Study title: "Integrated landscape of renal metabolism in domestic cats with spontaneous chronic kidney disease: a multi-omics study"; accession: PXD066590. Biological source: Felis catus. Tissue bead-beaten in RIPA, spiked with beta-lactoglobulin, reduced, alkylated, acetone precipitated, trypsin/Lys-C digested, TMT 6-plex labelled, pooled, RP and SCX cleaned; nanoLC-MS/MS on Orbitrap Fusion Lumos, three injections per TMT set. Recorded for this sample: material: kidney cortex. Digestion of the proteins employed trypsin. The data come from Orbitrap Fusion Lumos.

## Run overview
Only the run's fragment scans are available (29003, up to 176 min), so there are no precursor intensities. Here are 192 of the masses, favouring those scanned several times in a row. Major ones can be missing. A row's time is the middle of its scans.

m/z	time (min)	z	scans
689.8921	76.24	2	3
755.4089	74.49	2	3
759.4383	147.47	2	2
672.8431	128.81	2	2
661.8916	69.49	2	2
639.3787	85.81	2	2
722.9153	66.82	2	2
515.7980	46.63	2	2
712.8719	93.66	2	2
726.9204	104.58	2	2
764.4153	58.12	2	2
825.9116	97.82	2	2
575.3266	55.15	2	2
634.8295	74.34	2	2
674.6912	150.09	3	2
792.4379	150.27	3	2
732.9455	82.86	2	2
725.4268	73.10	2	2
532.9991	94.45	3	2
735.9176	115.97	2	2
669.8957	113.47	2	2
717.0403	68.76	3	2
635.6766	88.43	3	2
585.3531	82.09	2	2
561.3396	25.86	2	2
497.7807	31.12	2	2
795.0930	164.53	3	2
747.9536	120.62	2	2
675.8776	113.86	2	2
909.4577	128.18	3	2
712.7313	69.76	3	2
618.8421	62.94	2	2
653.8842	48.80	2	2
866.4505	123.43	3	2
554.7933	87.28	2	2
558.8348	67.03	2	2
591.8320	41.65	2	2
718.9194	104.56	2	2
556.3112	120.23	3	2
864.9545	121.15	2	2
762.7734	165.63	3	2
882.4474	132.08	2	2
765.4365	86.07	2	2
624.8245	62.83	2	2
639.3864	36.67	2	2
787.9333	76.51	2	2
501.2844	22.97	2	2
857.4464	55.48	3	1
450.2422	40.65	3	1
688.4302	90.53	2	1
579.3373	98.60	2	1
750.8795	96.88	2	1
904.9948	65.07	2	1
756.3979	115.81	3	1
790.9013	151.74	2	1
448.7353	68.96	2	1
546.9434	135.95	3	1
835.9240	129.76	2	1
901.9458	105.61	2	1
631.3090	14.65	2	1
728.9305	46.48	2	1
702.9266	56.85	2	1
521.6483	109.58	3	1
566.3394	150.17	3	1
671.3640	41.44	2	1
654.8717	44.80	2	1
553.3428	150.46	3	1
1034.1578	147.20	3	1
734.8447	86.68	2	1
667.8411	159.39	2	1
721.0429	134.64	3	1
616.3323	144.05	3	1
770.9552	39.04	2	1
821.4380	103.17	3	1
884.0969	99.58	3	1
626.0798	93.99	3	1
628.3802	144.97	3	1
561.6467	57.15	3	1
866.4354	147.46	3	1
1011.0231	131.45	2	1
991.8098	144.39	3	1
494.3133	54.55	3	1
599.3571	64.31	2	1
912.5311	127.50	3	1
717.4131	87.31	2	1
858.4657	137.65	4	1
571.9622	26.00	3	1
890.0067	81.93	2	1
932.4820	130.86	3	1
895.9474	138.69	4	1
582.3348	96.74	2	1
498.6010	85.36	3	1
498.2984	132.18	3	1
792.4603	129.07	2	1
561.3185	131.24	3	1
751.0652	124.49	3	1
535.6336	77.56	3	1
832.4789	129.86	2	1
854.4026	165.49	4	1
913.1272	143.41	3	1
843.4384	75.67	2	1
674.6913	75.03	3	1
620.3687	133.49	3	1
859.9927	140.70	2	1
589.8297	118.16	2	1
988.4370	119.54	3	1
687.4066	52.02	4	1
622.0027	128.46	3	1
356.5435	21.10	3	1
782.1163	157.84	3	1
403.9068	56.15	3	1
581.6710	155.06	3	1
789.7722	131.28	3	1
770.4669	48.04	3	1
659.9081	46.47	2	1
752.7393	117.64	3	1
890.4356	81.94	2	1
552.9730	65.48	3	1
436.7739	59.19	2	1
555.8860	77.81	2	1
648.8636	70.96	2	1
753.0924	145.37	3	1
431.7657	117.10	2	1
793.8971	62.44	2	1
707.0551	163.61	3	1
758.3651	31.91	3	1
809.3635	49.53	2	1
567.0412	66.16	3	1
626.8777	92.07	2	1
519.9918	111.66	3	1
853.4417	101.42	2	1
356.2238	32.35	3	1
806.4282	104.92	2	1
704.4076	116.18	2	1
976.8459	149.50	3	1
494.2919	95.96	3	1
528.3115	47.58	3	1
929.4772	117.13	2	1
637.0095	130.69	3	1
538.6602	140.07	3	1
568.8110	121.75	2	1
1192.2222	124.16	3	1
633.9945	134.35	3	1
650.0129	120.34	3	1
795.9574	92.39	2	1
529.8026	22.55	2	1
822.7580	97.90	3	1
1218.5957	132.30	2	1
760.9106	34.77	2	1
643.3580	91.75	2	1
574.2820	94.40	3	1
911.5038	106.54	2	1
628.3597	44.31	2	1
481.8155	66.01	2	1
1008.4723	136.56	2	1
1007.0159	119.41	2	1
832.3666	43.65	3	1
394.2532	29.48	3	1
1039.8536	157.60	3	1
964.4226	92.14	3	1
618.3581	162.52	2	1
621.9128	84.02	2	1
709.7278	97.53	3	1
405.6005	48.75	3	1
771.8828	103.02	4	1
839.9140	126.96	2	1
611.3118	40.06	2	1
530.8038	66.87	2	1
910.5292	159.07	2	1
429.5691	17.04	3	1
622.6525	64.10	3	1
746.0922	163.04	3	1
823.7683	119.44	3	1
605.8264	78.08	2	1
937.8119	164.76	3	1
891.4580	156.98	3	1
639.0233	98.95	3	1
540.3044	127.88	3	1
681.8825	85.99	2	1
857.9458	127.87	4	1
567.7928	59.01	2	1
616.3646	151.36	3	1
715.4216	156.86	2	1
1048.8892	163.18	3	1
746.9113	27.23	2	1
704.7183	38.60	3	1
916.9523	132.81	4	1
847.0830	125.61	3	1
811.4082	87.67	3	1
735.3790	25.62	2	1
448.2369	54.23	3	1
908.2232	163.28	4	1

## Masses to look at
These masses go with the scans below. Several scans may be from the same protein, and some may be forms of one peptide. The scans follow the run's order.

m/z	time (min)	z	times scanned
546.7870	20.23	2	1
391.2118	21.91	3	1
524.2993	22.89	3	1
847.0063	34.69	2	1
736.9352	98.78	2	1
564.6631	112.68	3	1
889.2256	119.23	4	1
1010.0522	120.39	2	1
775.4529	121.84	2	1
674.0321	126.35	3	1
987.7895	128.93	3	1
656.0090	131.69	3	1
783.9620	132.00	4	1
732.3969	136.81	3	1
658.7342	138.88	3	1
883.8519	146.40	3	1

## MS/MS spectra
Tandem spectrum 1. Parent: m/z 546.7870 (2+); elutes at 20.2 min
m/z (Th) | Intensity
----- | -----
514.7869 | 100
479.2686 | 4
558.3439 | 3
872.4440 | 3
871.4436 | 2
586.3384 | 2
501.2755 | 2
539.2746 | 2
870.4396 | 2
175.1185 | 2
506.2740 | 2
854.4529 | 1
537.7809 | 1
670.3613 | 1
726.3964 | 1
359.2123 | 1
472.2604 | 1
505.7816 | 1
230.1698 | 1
Peaks accounted for: 514.7869: precursor-64(2+), 558.3439: a3, 586.3384: b3, 175.1185: y1, 854.4529: b6-64, 537.7809: precursor-18(2+), 670.3613: y6-64, 726.3964: b5-64, 359.2123: b1, 230.1698: tag ion
First choice: (+229.16)-ELNM(+15.99)GQR (90%)
From: Medium-chain specific acyl-CoA dehydrogenase, mitochondrial (ALDH1A3, A0ABI7Y1A1)

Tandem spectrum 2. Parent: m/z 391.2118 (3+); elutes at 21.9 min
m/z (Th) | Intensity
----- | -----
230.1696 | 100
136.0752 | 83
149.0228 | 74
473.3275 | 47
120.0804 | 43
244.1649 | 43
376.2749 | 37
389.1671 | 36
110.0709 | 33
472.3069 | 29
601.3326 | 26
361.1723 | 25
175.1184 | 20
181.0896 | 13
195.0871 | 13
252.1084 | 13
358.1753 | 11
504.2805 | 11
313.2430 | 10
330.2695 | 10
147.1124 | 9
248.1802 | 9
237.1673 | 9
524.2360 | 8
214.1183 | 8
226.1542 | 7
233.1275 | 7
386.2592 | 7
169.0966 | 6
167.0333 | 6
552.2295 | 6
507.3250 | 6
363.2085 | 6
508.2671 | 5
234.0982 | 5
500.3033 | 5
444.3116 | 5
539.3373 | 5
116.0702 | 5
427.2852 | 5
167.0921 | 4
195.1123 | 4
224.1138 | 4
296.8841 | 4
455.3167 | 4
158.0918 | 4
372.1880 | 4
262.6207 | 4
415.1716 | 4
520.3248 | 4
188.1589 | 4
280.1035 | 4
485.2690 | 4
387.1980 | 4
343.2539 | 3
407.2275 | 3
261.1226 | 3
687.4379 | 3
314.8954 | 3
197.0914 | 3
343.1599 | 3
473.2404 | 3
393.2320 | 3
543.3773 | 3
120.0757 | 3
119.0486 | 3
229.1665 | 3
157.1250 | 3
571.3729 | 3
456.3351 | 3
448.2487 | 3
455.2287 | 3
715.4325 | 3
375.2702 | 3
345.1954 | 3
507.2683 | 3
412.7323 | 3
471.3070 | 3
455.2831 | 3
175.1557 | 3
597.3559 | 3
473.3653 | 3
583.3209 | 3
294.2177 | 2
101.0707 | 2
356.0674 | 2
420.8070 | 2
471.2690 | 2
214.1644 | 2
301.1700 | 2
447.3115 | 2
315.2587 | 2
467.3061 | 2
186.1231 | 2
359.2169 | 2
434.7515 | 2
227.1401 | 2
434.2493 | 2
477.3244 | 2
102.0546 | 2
Peaks accounted for: 230.1696: tag ion, 136.0752: immonium Y, 473.3275: y2, 120.0804: immonium F, 376.2749: y1, 389.1671: b4, 110.0709: immonium H, 361.1723: a4, 195.0871: b2, 252.1084: b3, 237.1673: y2(2+), 524.2360: a5, 552.2295: b5, 234.0982: b3-18, 167.0921: a2, 224.1138: a3, 455.3167: y2-18, 415.1716: internal GGHY
First choice: HGGHYFPK(+229.16) (98%)
From: Glycine amidinotransferase (GATM, A0ABI8A4C5)

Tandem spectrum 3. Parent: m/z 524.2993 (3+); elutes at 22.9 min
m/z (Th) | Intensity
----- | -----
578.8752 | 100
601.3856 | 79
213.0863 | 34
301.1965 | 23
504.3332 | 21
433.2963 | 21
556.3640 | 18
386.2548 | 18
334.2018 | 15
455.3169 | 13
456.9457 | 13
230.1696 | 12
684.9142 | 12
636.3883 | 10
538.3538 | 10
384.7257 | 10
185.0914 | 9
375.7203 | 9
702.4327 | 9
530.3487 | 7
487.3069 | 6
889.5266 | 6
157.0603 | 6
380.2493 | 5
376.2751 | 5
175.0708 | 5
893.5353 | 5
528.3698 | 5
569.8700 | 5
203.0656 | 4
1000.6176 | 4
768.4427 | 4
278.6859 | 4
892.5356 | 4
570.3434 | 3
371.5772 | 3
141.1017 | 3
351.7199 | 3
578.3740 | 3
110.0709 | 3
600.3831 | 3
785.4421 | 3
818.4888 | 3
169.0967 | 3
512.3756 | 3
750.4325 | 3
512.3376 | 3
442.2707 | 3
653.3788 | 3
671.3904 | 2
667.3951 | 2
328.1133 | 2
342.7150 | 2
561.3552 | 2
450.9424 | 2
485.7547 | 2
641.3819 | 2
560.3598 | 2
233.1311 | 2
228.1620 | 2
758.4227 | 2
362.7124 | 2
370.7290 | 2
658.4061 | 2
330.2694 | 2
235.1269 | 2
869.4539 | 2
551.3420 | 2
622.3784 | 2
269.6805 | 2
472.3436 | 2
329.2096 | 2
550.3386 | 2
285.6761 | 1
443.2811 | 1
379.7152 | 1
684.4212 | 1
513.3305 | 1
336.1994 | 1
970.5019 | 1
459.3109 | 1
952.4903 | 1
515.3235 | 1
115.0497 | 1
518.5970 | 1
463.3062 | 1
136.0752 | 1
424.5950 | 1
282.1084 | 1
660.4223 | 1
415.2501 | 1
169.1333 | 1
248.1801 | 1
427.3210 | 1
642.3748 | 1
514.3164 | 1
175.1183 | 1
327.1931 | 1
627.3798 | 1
Peaks accounted for: 578.8752: y7(2+), 601.3856: y4, 213.0863: internal DP, 301.1965: y4(2+), 504.3332: y3, 433.2963: y2, 556.3640: internal PK(+229.16)T, 455.3169: internal PK(+229.16), 456.9457: y9(3+), 230.1696: tag ion, 684.9142: y9(2+), 636.3883: y8(2+), 538.3538: internal PK(+229.16)T-18, 185.0914: internal DP-28, 702.4327: y5, 530.3487: y6(2+), 487.3069: y3-17, 376.2751: y1, 175.0708: a2, 569.8700: y7-18(2+), 203.0656: b2, 768.4427: internal PDPK(+229.16)T, 570.3434: internal DPK(+229.16), 141.1017: internal PA-28, 351.7199: y5(2+), 169.0967: internal PA, 671.3904: internal DPK(+229.16)T, 667.3951: internal PDPK(+229.16), 328.1133: internal DPD, 342.7150: y5-18(2+), 485.7547: b7(2+), 869.4539: b6, 684.4212: y5-18, 970.5019: b7, 459.3109: internal K(+229.16)T, 952.4903: b7-18, 424.5950: y8(3+), 282.1084: b3-18, 427.3210: internal PK(+229.16)-28, 627.3798: y8-18(2+)
First choice: SDPDPK(+229.16)TPAGK(+229.16) (99%)
From: Medium-chain specific acyl-CoA dehydrogenase, mitochondrial (ALDH1A3, A0ABI7Y1A1)

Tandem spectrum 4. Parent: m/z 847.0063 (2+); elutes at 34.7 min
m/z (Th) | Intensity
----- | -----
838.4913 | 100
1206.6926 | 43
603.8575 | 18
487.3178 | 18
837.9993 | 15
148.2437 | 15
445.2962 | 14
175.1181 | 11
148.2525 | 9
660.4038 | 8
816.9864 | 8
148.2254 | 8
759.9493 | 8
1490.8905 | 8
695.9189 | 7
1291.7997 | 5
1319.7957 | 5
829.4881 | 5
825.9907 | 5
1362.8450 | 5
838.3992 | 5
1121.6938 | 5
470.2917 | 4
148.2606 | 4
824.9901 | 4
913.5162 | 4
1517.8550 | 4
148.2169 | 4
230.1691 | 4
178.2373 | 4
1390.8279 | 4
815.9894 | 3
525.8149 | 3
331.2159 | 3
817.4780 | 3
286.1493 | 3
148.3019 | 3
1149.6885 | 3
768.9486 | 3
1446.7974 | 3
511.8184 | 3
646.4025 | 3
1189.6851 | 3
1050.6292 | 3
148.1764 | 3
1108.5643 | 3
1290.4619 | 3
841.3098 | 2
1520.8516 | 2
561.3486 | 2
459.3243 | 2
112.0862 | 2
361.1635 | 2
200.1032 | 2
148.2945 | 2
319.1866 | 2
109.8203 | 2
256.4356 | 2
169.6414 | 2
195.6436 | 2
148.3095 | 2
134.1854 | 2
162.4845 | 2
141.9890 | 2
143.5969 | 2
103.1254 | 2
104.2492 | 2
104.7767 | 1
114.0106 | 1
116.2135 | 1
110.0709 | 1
Peaks accounted for: 838.4913: precursor-17(2+), 603.8575: b11(2+), 487.3178: b2, 837.9993: precursor-18(2+), 175.1181: y1, 660.4038: b12(2+), 759.9493: b14(2+), 695.9189: b13(2+), 1291.7997: a12, 1319.7957: b12, 1121.6938: a10, 470.2917: b2-17, 913.5162: y10, 230.1691: tag ion, 1390.8279: b13, 525.8149: b9(2+), 331.2159: b1, 286.1493: y2-17, 1149.6885: b10, 1189.6851: b11-17, 1050.6292: b9, 459.3243: a2, 112.0862: immonium R-17, 200.1032: internal AQ
First choice: (+229.16)-TRPPVAAGAVGLAQR (99%)
From: Medium-chain specific acyl-CoA dehydrogenase, mitochondrial (ALDH1A3, A0ABI7Y1A1)

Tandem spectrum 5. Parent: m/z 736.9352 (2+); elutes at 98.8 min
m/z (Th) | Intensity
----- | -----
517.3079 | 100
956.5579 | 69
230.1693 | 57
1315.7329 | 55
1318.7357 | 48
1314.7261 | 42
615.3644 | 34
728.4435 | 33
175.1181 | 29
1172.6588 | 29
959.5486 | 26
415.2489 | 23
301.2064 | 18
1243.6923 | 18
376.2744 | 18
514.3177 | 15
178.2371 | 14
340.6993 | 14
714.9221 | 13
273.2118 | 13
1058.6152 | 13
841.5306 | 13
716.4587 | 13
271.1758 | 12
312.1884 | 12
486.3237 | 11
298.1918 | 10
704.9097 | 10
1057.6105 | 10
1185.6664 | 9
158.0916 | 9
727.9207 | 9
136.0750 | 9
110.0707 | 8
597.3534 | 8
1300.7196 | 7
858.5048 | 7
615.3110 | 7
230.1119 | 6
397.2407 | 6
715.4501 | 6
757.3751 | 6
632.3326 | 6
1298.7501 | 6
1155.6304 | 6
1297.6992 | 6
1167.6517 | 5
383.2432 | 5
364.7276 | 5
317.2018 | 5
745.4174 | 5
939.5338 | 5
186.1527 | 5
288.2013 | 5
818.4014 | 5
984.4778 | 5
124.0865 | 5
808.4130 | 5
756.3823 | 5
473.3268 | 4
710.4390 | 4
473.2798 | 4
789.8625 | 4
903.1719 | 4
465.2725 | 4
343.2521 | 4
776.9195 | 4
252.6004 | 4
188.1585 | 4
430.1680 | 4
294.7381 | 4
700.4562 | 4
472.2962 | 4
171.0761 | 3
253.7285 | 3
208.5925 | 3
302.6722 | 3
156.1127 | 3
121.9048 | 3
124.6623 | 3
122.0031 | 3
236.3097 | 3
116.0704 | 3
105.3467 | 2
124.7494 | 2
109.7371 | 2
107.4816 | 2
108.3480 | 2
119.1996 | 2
Peaks accounted for: 517.3079: y4, 956.5579: b7, 230.1693: tag ion, 615.3644: b4, 728.4435: b5, 175.1181: y1, 1172.6588: y10, 959.5486: y8, 415.2489: b2, 301.2064: b1, 514.3177: b3, 273.2118: a1, 1058.6152: y9, 841.5306: b6, 271.1758: y2-17, 486.3237: a3, 1057.6105: b8, 1185.6664: b9, 158.0916: y1-17, 727.9207: precursor-18(2+), 597.3534: b4-18, 858.5048: y7, 615.3110: y5-17, 230.1119: internal TQ, 397.2407: b2-18, 632.3326: y5, 1298.7501: b10, 1155.6304: y10-17, 1167.6517: b9-18, 745.4174: y6, 939.5338: b7-17, 288.2013: y2, 710.4390: b5-18, 700.4562: a5
First choice: (+229.16)-ANVTILDTQIR (99%)
From: C2 domain-containing protein (MYOF, A0ABI7XJ63)

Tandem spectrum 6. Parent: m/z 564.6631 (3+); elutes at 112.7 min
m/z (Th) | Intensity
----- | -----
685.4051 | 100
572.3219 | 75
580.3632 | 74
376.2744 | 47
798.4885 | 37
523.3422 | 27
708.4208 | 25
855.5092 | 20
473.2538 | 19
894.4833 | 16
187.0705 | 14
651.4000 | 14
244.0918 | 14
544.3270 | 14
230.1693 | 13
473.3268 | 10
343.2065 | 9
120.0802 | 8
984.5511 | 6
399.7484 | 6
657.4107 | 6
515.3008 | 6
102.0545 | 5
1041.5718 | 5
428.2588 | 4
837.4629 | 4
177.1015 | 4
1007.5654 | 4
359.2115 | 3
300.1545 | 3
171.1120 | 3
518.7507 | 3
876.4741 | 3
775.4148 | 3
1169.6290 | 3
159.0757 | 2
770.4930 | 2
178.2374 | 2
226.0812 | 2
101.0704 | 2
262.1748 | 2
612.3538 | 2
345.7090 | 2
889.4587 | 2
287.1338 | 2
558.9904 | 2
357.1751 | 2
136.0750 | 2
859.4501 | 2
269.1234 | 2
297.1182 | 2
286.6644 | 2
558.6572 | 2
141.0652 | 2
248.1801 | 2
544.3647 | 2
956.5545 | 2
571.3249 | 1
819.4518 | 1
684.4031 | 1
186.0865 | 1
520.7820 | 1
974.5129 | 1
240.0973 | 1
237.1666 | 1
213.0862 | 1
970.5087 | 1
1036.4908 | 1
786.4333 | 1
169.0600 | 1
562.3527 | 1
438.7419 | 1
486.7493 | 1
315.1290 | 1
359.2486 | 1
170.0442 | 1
Peaks accounted for: 685.4051: b4, 572.3219: b3, 580.3632: y3, 376.2744: y1, 798.4885: b5, 523.3422: y2, 708.4208: y5, 855.5092: b6, 473.2538: b2, 894.4833: y7, 187.0705: internal GE, 651.4000: y4, 244.0918: internal GEG, 544.3270: a3, 230.1693: tag ion, 120.0802: immonium F, 984.5511: b7, 657.4107: a4, 102.0545: immonium E, 1041.5718: b8, 837.4629: y6, 1007.5654: y8, 359.2115: b1, 300.1545: internal IGE, 171.1120: internal IG, 876.4741: y7-18, 1169.6290: b10, 159.0757: internal GE-28, 770.4930: a5, 226.0812: internal GEG-18, 262.1748: y2(2+), 558.9904: precursor-17(3+), 357.1751: internal IGEG, 558.6572: precursor-18(3+), 956.5545: a7, 819.4518: y6-18, 186.0865: internal GAG, 169.0600: internal GE-18, 562.3527: y3-18, 438.7419: y7-18(2+), 315.1290: internal GEGA, 359.2486: y1-17
First choice: (+229.16)-ENVLIGEGAGFK(+229.16) (99%)
From: Medium-chain specific acyl-CoA dehydrogenase, mitochondrial (ALDH1A3, A0ABI7Y1A1)

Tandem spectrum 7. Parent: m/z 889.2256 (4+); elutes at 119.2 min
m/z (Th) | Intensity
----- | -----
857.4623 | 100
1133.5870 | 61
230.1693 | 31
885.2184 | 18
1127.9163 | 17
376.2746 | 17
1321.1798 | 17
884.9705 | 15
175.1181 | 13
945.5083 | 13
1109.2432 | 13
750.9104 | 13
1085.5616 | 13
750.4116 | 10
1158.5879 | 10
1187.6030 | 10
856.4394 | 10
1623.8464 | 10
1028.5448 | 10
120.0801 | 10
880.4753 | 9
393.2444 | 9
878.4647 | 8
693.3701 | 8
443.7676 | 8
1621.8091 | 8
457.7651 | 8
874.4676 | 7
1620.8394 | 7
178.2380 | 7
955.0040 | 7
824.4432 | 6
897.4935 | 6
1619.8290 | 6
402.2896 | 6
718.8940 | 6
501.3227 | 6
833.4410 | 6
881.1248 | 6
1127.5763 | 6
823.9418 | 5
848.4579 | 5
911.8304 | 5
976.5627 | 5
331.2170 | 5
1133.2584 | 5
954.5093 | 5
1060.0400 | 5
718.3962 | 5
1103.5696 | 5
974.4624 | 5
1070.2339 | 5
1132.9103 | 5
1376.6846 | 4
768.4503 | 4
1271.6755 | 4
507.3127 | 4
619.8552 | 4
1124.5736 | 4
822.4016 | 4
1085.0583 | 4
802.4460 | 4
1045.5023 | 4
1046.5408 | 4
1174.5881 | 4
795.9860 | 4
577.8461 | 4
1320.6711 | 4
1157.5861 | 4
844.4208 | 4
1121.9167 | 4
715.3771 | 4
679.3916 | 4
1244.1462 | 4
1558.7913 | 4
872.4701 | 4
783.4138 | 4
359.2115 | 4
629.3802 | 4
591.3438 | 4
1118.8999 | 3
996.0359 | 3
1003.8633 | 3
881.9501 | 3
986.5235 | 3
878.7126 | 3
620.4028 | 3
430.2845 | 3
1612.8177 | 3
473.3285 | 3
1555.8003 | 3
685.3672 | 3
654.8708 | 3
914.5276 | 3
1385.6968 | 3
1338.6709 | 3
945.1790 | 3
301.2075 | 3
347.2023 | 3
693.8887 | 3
Peaks accounted for: 230.1693: tag ion, 885.2184: precursor-17(4+) 13C, 884.9705: precursor-17(4+), 175.1181: y1, 945.5083: y14-18(2+), 750.9104: b12(2+) 13C, 750.4116: b12(2+), 1158.5879: y17(2+), 120.0801: immonium F, 393.2444: b5(2+), 693.3701: y6, 457.7651: b6(2+), 955.0040: y14(2+) 13C, 824.4432: y12-18(2+), 897.4935: b6-17, 718.8940: y10(2+) 13C, 501.3227: b3, 833.4410: y12(2+), 823.9418: b13(2+), 954.5093: y14(2+), 1060.0400: b17(2+), 718.3962: y10(2+), 1103.5696: b25(3+), 1376.6846: y22-17(2+), 768.4503: b5-17, 619.8552: b10(2+), 822.4016: y7, 1085.0583: y16(2+), 1320.6711: y21(2+), 629.3802: b4, 591.3438: b9(2+), 986.5235: b16-18(2+), 473.3285: a3, 914.5276: b6, 301.2075: b1, 347.2023: y3
First choice: (+229.16)-ASLQREPGLGFNFELTEQQK(+229.16)EFQATAR (99%)
From: Medium-chain specific acyl-CoA dehydrogenase, mitochondrial (ALDH1A3, A0ABI7Y1A1)

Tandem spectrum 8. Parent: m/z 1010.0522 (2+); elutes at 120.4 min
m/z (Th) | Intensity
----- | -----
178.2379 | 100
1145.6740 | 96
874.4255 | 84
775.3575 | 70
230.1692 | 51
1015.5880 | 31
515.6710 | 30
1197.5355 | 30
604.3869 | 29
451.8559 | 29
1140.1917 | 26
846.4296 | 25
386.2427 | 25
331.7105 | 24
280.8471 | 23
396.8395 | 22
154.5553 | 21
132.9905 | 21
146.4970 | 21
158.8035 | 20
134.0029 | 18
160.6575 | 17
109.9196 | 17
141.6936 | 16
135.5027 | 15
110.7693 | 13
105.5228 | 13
Peaks accounted for: 1145.6740: y8, 874.4255: b6, 775.3575: b5, 230.1692: tag ion, 604.3869: y3, 846.4296: a6
First choice: (+229.16)-AENAC(+57.02)VPPFTVEVK(+229.16) (60%)
From: Glycine amidinotransferase (GATM, A0ABI8A4C5), if the peptide is right

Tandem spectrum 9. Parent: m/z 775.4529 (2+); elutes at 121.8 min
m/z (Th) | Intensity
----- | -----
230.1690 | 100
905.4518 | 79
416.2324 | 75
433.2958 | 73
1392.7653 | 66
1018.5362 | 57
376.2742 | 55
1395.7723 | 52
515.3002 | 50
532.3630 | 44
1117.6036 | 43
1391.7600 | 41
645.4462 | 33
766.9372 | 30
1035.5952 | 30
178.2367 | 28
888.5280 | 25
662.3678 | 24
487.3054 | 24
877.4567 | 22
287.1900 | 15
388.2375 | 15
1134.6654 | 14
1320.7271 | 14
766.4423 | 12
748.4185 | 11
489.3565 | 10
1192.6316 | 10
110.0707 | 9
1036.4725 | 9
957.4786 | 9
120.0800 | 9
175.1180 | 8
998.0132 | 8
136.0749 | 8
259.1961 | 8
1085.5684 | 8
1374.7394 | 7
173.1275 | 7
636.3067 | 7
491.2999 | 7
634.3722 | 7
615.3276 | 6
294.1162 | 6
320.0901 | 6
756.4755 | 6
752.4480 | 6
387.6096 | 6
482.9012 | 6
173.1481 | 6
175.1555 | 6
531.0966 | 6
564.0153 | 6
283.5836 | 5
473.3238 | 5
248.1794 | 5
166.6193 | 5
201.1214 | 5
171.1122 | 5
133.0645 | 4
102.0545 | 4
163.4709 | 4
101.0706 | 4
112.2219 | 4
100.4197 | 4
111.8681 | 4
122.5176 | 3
Peaks accounted for: 230.1690: tag ion, 905.4518: b6, 416.2324: b2, 433.2958: y2, 1018.5362: b7, 376.2742: y1, 515.3002: b3, 532.3630: y3, 1117.6036: b8, 645.4462: y4, 766.9372: precursor-17(2+), 1035.5952: y7, 888.5280: y6, 662.3678: b4, 487.3054: a3, 877.4567: a6, 287.1900: b1, 388.2375: a2, 1134.6654: y8, 766.4423: precursor-18(2+), 120.0800: immonium F, 259.1961: a1, 634.3722: a4, 756.4755: y5-18, 102.0545: immonium E
First choice: (+229.16)-GEVFNELVGK(+229.16) (99%)
From: Integrin beta-1 (ITGB1, P53713)

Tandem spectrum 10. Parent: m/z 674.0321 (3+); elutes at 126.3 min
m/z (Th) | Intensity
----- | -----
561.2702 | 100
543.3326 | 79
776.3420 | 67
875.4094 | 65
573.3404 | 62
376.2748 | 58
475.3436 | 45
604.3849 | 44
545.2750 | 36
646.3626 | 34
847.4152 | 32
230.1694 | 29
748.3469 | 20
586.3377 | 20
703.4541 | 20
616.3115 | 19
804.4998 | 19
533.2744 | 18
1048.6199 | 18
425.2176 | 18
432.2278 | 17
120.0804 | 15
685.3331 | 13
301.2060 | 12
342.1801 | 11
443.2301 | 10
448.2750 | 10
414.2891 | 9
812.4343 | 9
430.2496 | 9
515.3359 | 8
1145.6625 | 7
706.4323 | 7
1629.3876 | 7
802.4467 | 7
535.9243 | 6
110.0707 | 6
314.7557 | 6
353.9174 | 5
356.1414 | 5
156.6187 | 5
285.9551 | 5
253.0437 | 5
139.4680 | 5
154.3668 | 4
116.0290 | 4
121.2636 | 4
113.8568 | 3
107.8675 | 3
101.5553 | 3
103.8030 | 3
Peaks accounted for: 776.3420: b5, 875.4094: b6, 573.3404: y8(2+), 376.2748: y1, 475.3436: y2, 604.3849: y3, 545.2750: b3, 847.4152: a6, 230.1694: tag ion, 748.3469: a5, 703.4541: y4, 616.3115: b4, 804.4998: y5, 1048.6199: y7, 120.0804: immonium F, 301.2060: b1, 342.1801: internal PPF, 443.2301: internal PPFT, 430.2496: b2, 1145.6625: y8
First choice: (+229.16)-AEN(+0.98)AC(+57.02)VPPFTVEVK(+229.16) (99%)
From: Glycine amidinotransferase (GATM, A0ABI8A4C5)

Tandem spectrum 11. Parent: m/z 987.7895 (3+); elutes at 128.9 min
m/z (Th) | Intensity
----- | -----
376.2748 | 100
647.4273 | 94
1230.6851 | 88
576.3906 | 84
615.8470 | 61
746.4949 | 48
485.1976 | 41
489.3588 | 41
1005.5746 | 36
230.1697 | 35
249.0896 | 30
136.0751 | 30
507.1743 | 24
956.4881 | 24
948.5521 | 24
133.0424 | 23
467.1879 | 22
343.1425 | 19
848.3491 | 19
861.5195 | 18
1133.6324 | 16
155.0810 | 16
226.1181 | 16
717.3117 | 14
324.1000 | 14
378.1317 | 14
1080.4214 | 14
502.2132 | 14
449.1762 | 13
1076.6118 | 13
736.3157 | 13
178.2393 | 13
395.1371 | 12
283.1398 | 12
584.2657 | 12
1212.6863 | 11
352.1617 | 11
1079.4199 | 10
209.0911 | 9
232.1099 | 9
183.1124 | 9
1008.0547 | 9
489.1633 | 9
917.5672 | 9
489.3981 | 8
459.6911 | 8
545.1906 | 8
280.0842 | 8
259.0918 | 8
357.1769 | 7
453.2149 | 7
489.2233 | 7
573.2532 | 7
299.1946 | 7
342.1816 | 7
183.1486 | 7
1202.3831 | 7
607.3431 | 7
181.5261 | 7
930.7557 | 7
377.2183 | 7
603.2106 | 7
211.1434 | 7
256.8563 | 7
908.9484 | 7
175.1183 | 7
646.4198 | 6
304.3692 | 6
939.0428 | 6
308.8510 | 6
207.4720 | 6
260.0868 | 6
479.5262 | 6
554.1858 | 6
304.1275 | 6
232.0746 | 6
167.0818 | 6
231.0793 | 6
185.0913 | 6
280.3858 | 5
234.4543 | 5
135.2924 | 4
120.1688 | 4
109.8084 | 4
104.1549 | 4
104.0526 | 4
Peaks accounted for: 376.2748: y1, 647.4273: y4, 1230.6851: y11, 576.3906: y3, 615.8470: y11(2+), 746.4949: y5, 485.1976: internal PGAGSD, 489.3588: y2, 1005.5746: y8, 230.1697: tag ion, 249.0896: b2, 136.0751: immonium Y, 507.1743: b4, 948.5521: y7, 133.0424: immonium C(cam), 848.3491: b7, 861.5195: y6, 1133.6324: y10, 155.0810: internal PG, 226.1181: internal PGA, 717.3117: b6, 324.1000: internal YC(+57.02), 378.1317: b3, 1080.4214: b9 13C, 502.2132: internal PLMC(+57.02), 1076.6118: y9, 736.3157: internal PLMC(+57.02)AY, 395.1371: internal C(+57.02)AY, 283.1398: internal PGAG, 1079.4199: b9, 489.1633: b4-18, 259.0918: internal EE, 573.2532: internal PLMC(+57.02)A, 342.1816: internal PLM, 183.1486: internal PL-28, 211.1434: internal PL, 260.0868: internal GSD, 232.0746: internal C(+57.02)A, 231.0793: b2-18, 185.0913: b2-64, 104.0526: immonium M
First choice: M(+15.99)TEEPLMC(+57.02)AYC(+57.02)VTEPGAGSDVASIK(+229.16) (99%)
From: Medium-chain specific acyl-CoA dehydrogenase, mitochondrial (ALDH1A3, A0ABI7Y1A1)

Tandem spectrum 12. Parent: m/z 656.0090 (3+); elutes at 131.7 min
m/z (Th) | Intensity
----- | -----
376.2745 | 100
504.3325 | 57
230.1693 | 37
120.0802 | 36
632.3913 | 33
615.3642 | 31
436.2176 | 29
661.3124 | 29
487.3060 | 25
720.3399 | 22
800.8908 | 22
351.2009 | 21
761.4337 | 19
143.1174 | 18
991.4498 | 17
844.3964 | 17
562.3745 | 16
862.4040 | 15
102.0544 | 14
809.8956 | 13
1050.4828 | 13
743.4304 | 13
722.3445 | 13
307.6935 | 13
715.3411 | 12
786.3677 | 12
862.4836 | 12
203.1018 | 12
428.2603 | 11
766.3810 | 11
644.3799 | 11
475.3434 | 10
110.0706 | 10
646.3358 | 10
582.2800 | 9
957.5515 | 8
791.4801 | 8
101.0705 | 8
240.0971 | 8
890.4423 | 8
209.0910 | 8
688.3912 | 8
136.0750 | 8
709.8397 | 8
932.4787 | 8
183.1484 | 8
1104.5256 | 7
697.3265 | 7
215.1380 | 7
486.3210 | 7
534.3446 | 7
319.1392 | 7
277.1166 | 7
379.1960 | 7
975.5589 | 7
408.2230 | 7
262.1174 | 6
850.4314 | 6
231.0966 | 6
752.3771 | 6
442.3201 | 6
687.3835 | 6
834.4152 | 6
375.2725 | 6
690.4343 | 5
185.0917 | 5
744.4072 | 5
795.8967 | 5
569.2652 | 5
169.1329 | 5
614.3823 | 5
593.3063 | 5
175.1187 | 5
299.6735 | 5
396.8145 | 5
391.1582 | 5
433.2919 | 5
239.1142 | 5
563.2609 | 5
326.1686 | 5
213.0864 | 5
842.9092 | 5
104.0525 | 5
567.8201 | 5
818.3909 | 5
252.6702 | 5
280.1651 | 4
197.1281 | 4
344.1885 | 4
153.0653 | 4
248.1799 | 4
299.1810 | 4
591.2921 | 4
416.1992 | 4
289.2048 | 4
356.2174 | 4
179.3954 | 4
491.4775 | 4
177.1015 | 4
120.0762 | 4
Peaks accounted for: 376.2745: y1, 504.3325: y2, 230.1693: tag ion, 120.0802: immonium F, 632.3913: y3, 615.3642: y3-17, 436.2176: b5-18, 487.3060: y2-17, 761.4337: y4, 991.4498: b9, 844.3964: b8-18, 862.4040: b8, 102.0544: a1, 743.4304: y4-18, 715.3411: b7, 862.4836: y5, 203.1018: internal TE-28, 957.5515: y6-18, 101.0705: immonium Q, 209.0910: b2-18, 1104.5256: b10, 697.3265: b7-18, 215.1380: internal LT, 486.3210: y2-18, 319.1392: internal GFN, 277.1166: internal FE, 379.1960: b4-18, 975.5589: y6, 262.1174: internal FN, 231.0966: internal TE, 834.4152: a8, 744.4072: y4-17, 614.3823: y3-18, 391.1582: internal NFE, 213.0864: internal TE-18, 252.6702: y2(2+), 197.1281: internal LT-18
First choice: EPGLGFNFELTEQQK(+229.16) (99%)
From: Medium-chain specific acyl-CoA dehydrogenase, mitochondrial (ALDH1A3, A0ABI7Y1A1)

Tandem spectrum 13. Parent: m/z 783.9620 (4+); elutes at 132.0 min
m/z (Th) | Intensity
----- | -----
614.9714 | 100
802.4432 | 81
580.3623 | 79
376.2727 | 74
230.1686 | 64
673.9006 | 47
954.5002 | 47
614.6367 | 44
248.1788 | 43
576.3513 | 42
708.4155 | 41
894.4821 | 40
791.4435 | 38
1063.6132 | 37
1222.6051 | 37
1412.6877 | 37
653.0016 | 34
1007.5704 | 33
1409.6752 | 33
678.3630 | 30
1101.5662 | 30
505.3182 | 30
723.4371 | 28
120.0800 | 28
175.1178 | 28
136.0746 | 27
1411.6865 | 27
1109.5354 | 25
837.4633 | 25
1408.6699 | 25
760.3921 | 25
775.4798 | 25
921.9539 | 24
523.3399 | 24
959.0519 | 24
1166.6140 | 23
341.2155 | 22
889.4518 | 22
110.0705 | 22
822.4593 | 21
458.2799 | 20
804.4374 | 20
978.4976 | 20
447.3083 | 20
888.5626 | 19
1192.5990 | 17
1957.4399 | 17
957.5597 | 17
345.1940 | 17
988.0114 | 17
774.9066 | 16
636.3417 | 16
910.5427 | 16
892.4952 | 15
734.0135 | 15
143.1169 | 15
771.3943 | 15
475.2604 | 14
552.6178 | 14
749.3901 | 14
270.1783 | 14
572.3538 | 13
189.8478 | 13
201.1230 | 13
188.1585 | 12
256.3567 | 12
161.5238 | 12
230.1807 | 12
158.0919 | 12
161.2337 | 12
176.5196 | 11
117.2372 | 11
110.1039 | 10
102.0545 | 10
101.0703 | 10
Compared with scan 6, this peptide measures about 1440.85 Da heavier. The peaks in common include that scan's y1, y2, y3, y5, y6, y7 and y8.
Peaks accounted for: 580.3623: y3, 376.2727: y1, 230.1686: tag ion, 708.4155: y5, 894.4821: y7, 1063.6132: b15(2+), 1007.5704: y8, 120.0800: immonium F, 837.4633: y6, 760.3921: b7, 523.3399: y2, 959.0519: y14(2+), 957.5597: b13(2+), 910.5427: y13(2+), 143.1169: a2, 270.1783: b3, 572.3538: internal DVK(+229.16), 102.0545: immonium E
First choice: GIVFEDVK(+229.16)VPK(+229.16)ENVLIGEGAGFK(+229.16) (99%)
From: Medium-chain specific acyl-CoA dehydrogenase, mitochondrial (ALDH1A3, A0ABI7Y1A1)

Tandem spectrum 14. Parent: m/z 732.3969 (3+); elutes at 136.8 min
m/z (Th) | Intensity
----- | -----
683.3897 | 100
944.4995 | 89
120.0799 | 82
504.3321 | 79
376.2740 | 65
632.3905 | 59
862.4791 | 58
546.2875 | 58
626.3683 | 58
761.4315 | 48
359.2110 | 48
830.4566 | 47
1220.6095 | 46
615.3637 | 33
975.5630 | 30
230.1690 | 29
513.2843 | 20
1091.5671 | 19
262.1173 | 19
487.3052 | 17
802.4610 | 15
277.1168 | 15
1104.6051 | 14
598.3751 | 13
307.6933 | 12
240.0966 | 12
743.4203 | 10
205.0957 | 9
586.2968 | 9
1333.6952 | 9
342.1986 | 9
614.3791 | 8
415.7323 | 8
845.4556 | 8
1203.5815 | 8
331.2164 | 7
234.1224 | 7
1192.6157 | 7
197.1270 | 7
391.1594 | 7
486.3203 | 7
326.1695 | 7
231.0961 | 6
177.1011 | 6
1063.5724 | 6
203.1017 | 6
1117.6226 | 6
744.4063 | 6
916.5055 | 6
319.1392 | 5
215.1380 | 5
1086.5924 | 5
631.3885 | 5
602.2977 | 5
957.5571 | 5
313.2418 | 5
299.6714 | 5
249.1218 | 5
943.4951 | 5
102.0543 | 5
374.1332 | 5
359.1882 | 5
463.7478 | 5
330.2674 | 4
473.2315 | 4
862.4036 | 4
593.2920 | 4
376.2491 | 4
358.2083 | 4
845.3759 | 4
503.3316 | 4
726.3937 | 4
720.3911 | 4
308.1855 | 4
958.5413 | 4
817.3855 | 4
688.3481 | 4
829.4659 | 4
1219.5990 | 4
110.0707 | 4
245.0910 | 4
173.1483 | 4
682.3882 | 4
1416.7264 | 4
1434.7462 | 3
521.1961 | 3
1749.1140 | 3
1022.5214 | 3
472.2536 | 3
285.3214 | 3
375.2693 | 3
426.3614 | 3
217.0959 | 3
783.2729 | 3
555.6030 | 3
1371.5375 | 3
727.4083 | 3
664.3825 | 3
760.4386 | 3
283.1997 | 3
Against scan 12, this peptide measures about 229.16 Da heavier. Recurring here: that scan's y1, y2, y3, y4, y5 and y6. Shifted by that mass: scan 12's b7 to 944.4995, b8 to 1091.5671, b9 to 1220.6095, b10 to 1333.6952.
Peaks accounted for: 683.3897: b5, 944.4995: b7, 120.0799: immonium F, 504.3321: y2, 376.2740: y1, 632.3905: y3, 862.4791: y5, 626.3683: b4, 761.4315: y4, 359.2110: b1, 830.4566: b6, 1220.6095: b9, 615.3637: y3-17, 975.5630: y6, 230.1690: tag ion, 513.2843: b3, 1091.5671: b8, 262.1173: internal FN, 487.3052: y2-17, 802.4610: a6, 277.1168: internal FE, 1104.6051: y7, 598.3751: a4, 743.4203: y4-18, 205.0957: internal GF, 586.2968: internal PGLGFN, 1333.6952: b10, 614.3791: y3-18, 845.4556: y5-17, 1203.5815: b9-17, 331.2164: a1, 234.1224: internal FN-28, 1192.6157: a9, 197.1270: internal LT-18, 391.1594: internal NFE, 486.3203: y2-18, 231.0961: internal TE, 177.1011: internal GF-28, 1063.5724: a8, 203.1017: internal TE-28, 744.4063: y4-17, 916.5055: a7, 319.1392: internal GFN, 215.1380: internal LT, 1086.5924: y7-18, 957.5571: y6-18, 249.1218: internal FE-28, 102.0543: immonium E, 726.3937: precursor-18(3+), 308.1855: y3-17(2+), 958.5413: y6-17, 1416.7264: b11-18, 1434.7462: b11, 472.2536: internal PGLGF
First choice: (+229.16)-EPGLGFNFELTEQQK(+229.16) (99%)
From: Medium-chain specific acyl-CoA dehydrogenase, mitochondrial (ALDH1A3, A0ABI7Y1A1)

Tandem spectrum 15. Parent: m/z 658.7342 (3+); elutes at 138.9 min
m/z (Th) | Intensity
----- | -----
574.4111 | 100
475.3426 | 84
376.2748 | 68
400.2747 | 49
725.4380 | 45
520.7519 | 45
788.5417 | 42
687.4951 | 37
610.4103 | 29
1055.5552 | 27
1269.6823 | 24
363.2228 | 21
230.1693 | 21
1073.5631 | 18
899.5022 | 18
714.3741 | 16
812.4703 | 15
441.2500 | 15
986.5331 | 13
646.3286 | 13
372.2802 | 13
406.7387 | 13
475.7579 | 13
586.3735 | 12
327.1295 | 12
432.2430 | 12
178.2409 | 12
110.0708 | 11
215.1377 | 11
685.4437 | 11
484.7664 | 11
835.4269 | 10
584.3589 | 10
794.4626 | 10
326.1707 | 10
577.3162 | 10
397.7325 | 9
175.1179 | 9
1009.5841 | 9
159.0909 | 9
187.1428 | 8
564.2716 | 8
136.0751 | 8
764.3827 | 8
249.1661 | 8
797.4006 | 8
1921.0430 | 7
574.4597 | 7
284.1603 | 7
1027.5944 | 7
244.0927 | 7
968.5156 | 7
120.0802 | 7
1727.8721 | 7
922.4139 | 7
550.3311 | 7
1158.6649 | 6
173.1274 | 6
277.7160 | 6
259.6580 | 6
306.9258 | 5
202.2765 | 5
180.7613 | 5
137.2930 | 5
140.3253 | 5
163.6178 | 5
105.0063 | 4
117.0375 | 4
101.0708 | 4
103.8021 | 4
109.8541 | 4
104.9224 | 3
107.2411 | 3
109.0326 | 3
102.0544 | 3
Peaks accounted for: 574.4111: y3, 475.3426: y2, 376.2748: y1, 400.2747: b2, 725.4380: b5, 788.5417: y5, 687.4951: y4, 610.4103: b4, 1055.5552: b9-18, 1269.6823: b11-18, 230.1693: tag ion, 1073.5631: b9, 899.5022: b7, 812.4703: b6, 986.5331: b8, 372.2802: a2, 215.1377: internal LT, 794.4626: b6-18, 326.1707: internal PLD, 187.1428: internal LT-28, 968.5156: b8-18
First choice: (+229.16)-GIPLDSSSSLTIVVK(+229.16) (99%)
From: C2 domain-containing protein (MYOF, A0ABI7XJ63)

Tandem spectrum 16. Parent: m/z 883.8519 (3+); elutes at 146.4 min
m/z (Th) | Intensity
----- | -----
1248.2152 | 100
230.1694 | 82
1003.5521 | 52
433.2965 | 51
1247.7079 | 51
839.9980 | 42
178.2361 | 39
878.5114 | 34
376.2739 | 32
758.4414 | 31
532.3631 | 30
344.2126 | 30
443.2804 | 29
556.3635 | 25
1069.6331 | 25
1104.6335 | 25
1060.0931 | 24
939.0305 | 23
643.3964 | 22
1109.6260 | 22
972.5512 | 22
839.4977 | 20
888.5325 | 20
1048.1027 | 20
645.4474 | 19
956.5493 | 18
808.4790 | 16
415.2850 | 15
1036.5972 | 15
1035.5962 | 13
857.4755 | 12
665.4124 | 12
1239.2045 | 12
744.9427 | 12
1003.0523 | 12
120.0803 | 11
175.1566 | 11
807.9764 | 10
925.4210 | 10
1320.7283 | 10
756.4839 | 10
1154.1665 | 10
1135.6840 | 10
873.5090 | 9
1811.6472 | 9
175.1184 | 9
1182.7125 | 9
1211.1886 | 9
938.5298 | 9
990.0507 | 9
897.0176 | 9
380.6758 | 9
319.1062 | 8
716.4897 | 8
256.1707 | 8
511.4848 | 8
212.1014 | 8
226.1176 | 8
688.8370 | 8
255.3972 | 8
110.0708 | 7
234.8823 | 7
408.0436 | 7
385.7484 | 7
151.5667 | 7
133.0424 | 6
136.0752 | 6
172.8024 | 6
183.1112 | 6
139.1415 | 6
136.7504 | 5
Against scan 9, this peptide measures about 1099.64 Da heavier. Recurring here: that scan's y1, y2, y3, y4, y6 and y7.
Peaks accounted for: 230.1694: tag ion, 433.2965: y2, 376.2739: y1, 758.4414: b10(2+), 532.3631: y3, 344.2126: b1, 443.2804: b2, 556.3635: b3, 939.0305: y13-17(2+), 643.3964: b4, 972.5512: b7, 839.4977: y11(2+), 888.5325: y6, 645.4474: y4, 808.4790: b11(2+) 13C, 415.2850: a2, 1036.5972: y7 13C, 1035.5962: y7, 665.4124: b8(2+), 1003.0523: b14(2+), 120.0803: immonium F, 807.9764: b11(2+), 1320.7283: y10, 756.4839: b5, 938.5298: b13(2+), 897.0176: y12(2+)
First choice: (+229.16)-NVLSLTDK(+229.16)GEVFNELVGK(+229.16) (99%)
From: Integrin beta-1 (ITGB1, P53713)

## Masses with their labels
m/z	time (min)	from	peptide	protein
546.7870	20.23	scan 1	(+229.16)-ELNM(+15.99)GQR	ALDH1A3
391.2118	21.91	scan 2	HGGHYFPK(+229.16)	GATM
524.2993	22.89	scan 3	SDPDPK(+229.16)TPAGK(+229.16)	ALDH1A3
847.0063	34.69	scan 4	(+229.16)-TRPPVAAGAVGLAQR	ALDH1A3
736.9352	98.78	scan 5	(+229.16)-ANVTILDTQIR	MYOF
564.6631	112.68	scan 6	(+229.16)-ENVLIGEGAGFK(+229.16)	ALDH1A3
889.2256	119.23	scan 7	(+229.16)-ASLQREPGLGFNFELTEQQK(+229.16)EFQATAR	ALDH1A3
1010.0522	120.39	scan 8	(+229.16)-AENAC(+57.02)VPPFTVEVK(+229.16) (uncertain)	GATM, if the peptide is right
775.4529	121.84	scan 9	(+229.16)-GEVFNELVGK(+229.16)	ITGB1
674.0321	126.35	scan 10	(+229.16)-AEN(+0.98)AC(+57.02)VPPFTVEVK(+229.16)	GATM
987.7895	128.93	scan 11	M(+15.99)TEEPLMC(+57.02)AYC(+57.02)VTEPGAGSDVASIK(+229.16)	ALDH1A3
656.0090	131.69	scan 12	EPGLGFNFELTEQQK(+229.16)	ALDH1A3
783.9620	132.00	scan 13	GIVFEDVK(+229.16)VPK(+229.16)ENVLIGEGAGFK(+229.16)	ALDH1A3
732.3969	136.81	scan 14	(+229.16)-EPGLGFNFELTEQQK(+229.16)	ALDH1A3
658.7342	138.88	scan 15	(+229.16)-GIPLDSSSSLTIVVK(+229.16)	MYOF
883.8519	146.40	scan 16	(+229.16)-NVLSLTDK(+229.16)GEVFNELVGK(+229.16)	ITGB1

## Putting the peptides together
- Scans 1, 3, 4, 6, 7, 11, 12, 13 and 14: 8 peptides of Medium-chain specific acyl-CoA dehydrogenase, mitochondrial (ALDH1A3, A0ABI7Y1A1). These scans cover residues 87-113, 209-233, 267-277, 297-303, 309-331 and 340-354 of its 481 residues.
- Scans 2 and 10: 2 peptides of Glycine amidinotransferase (GATM, A0ABI8A4C5). These scans cover residues 115-128 and 142-149 of its 455 residues. Scan 8 may belong here too.
- Scans 5 and 15: 2 peptides of C2 domain-containing protein (MYOF, A0ABI7XJ63). These scans cover residues 56-70 and 713-723 of its 2080 residues.
- Scans 9 and 16: 2 peptides of Integrin beta-1 (ITGB1, P53713). These scans cover residues 221-238 of its 798 residues.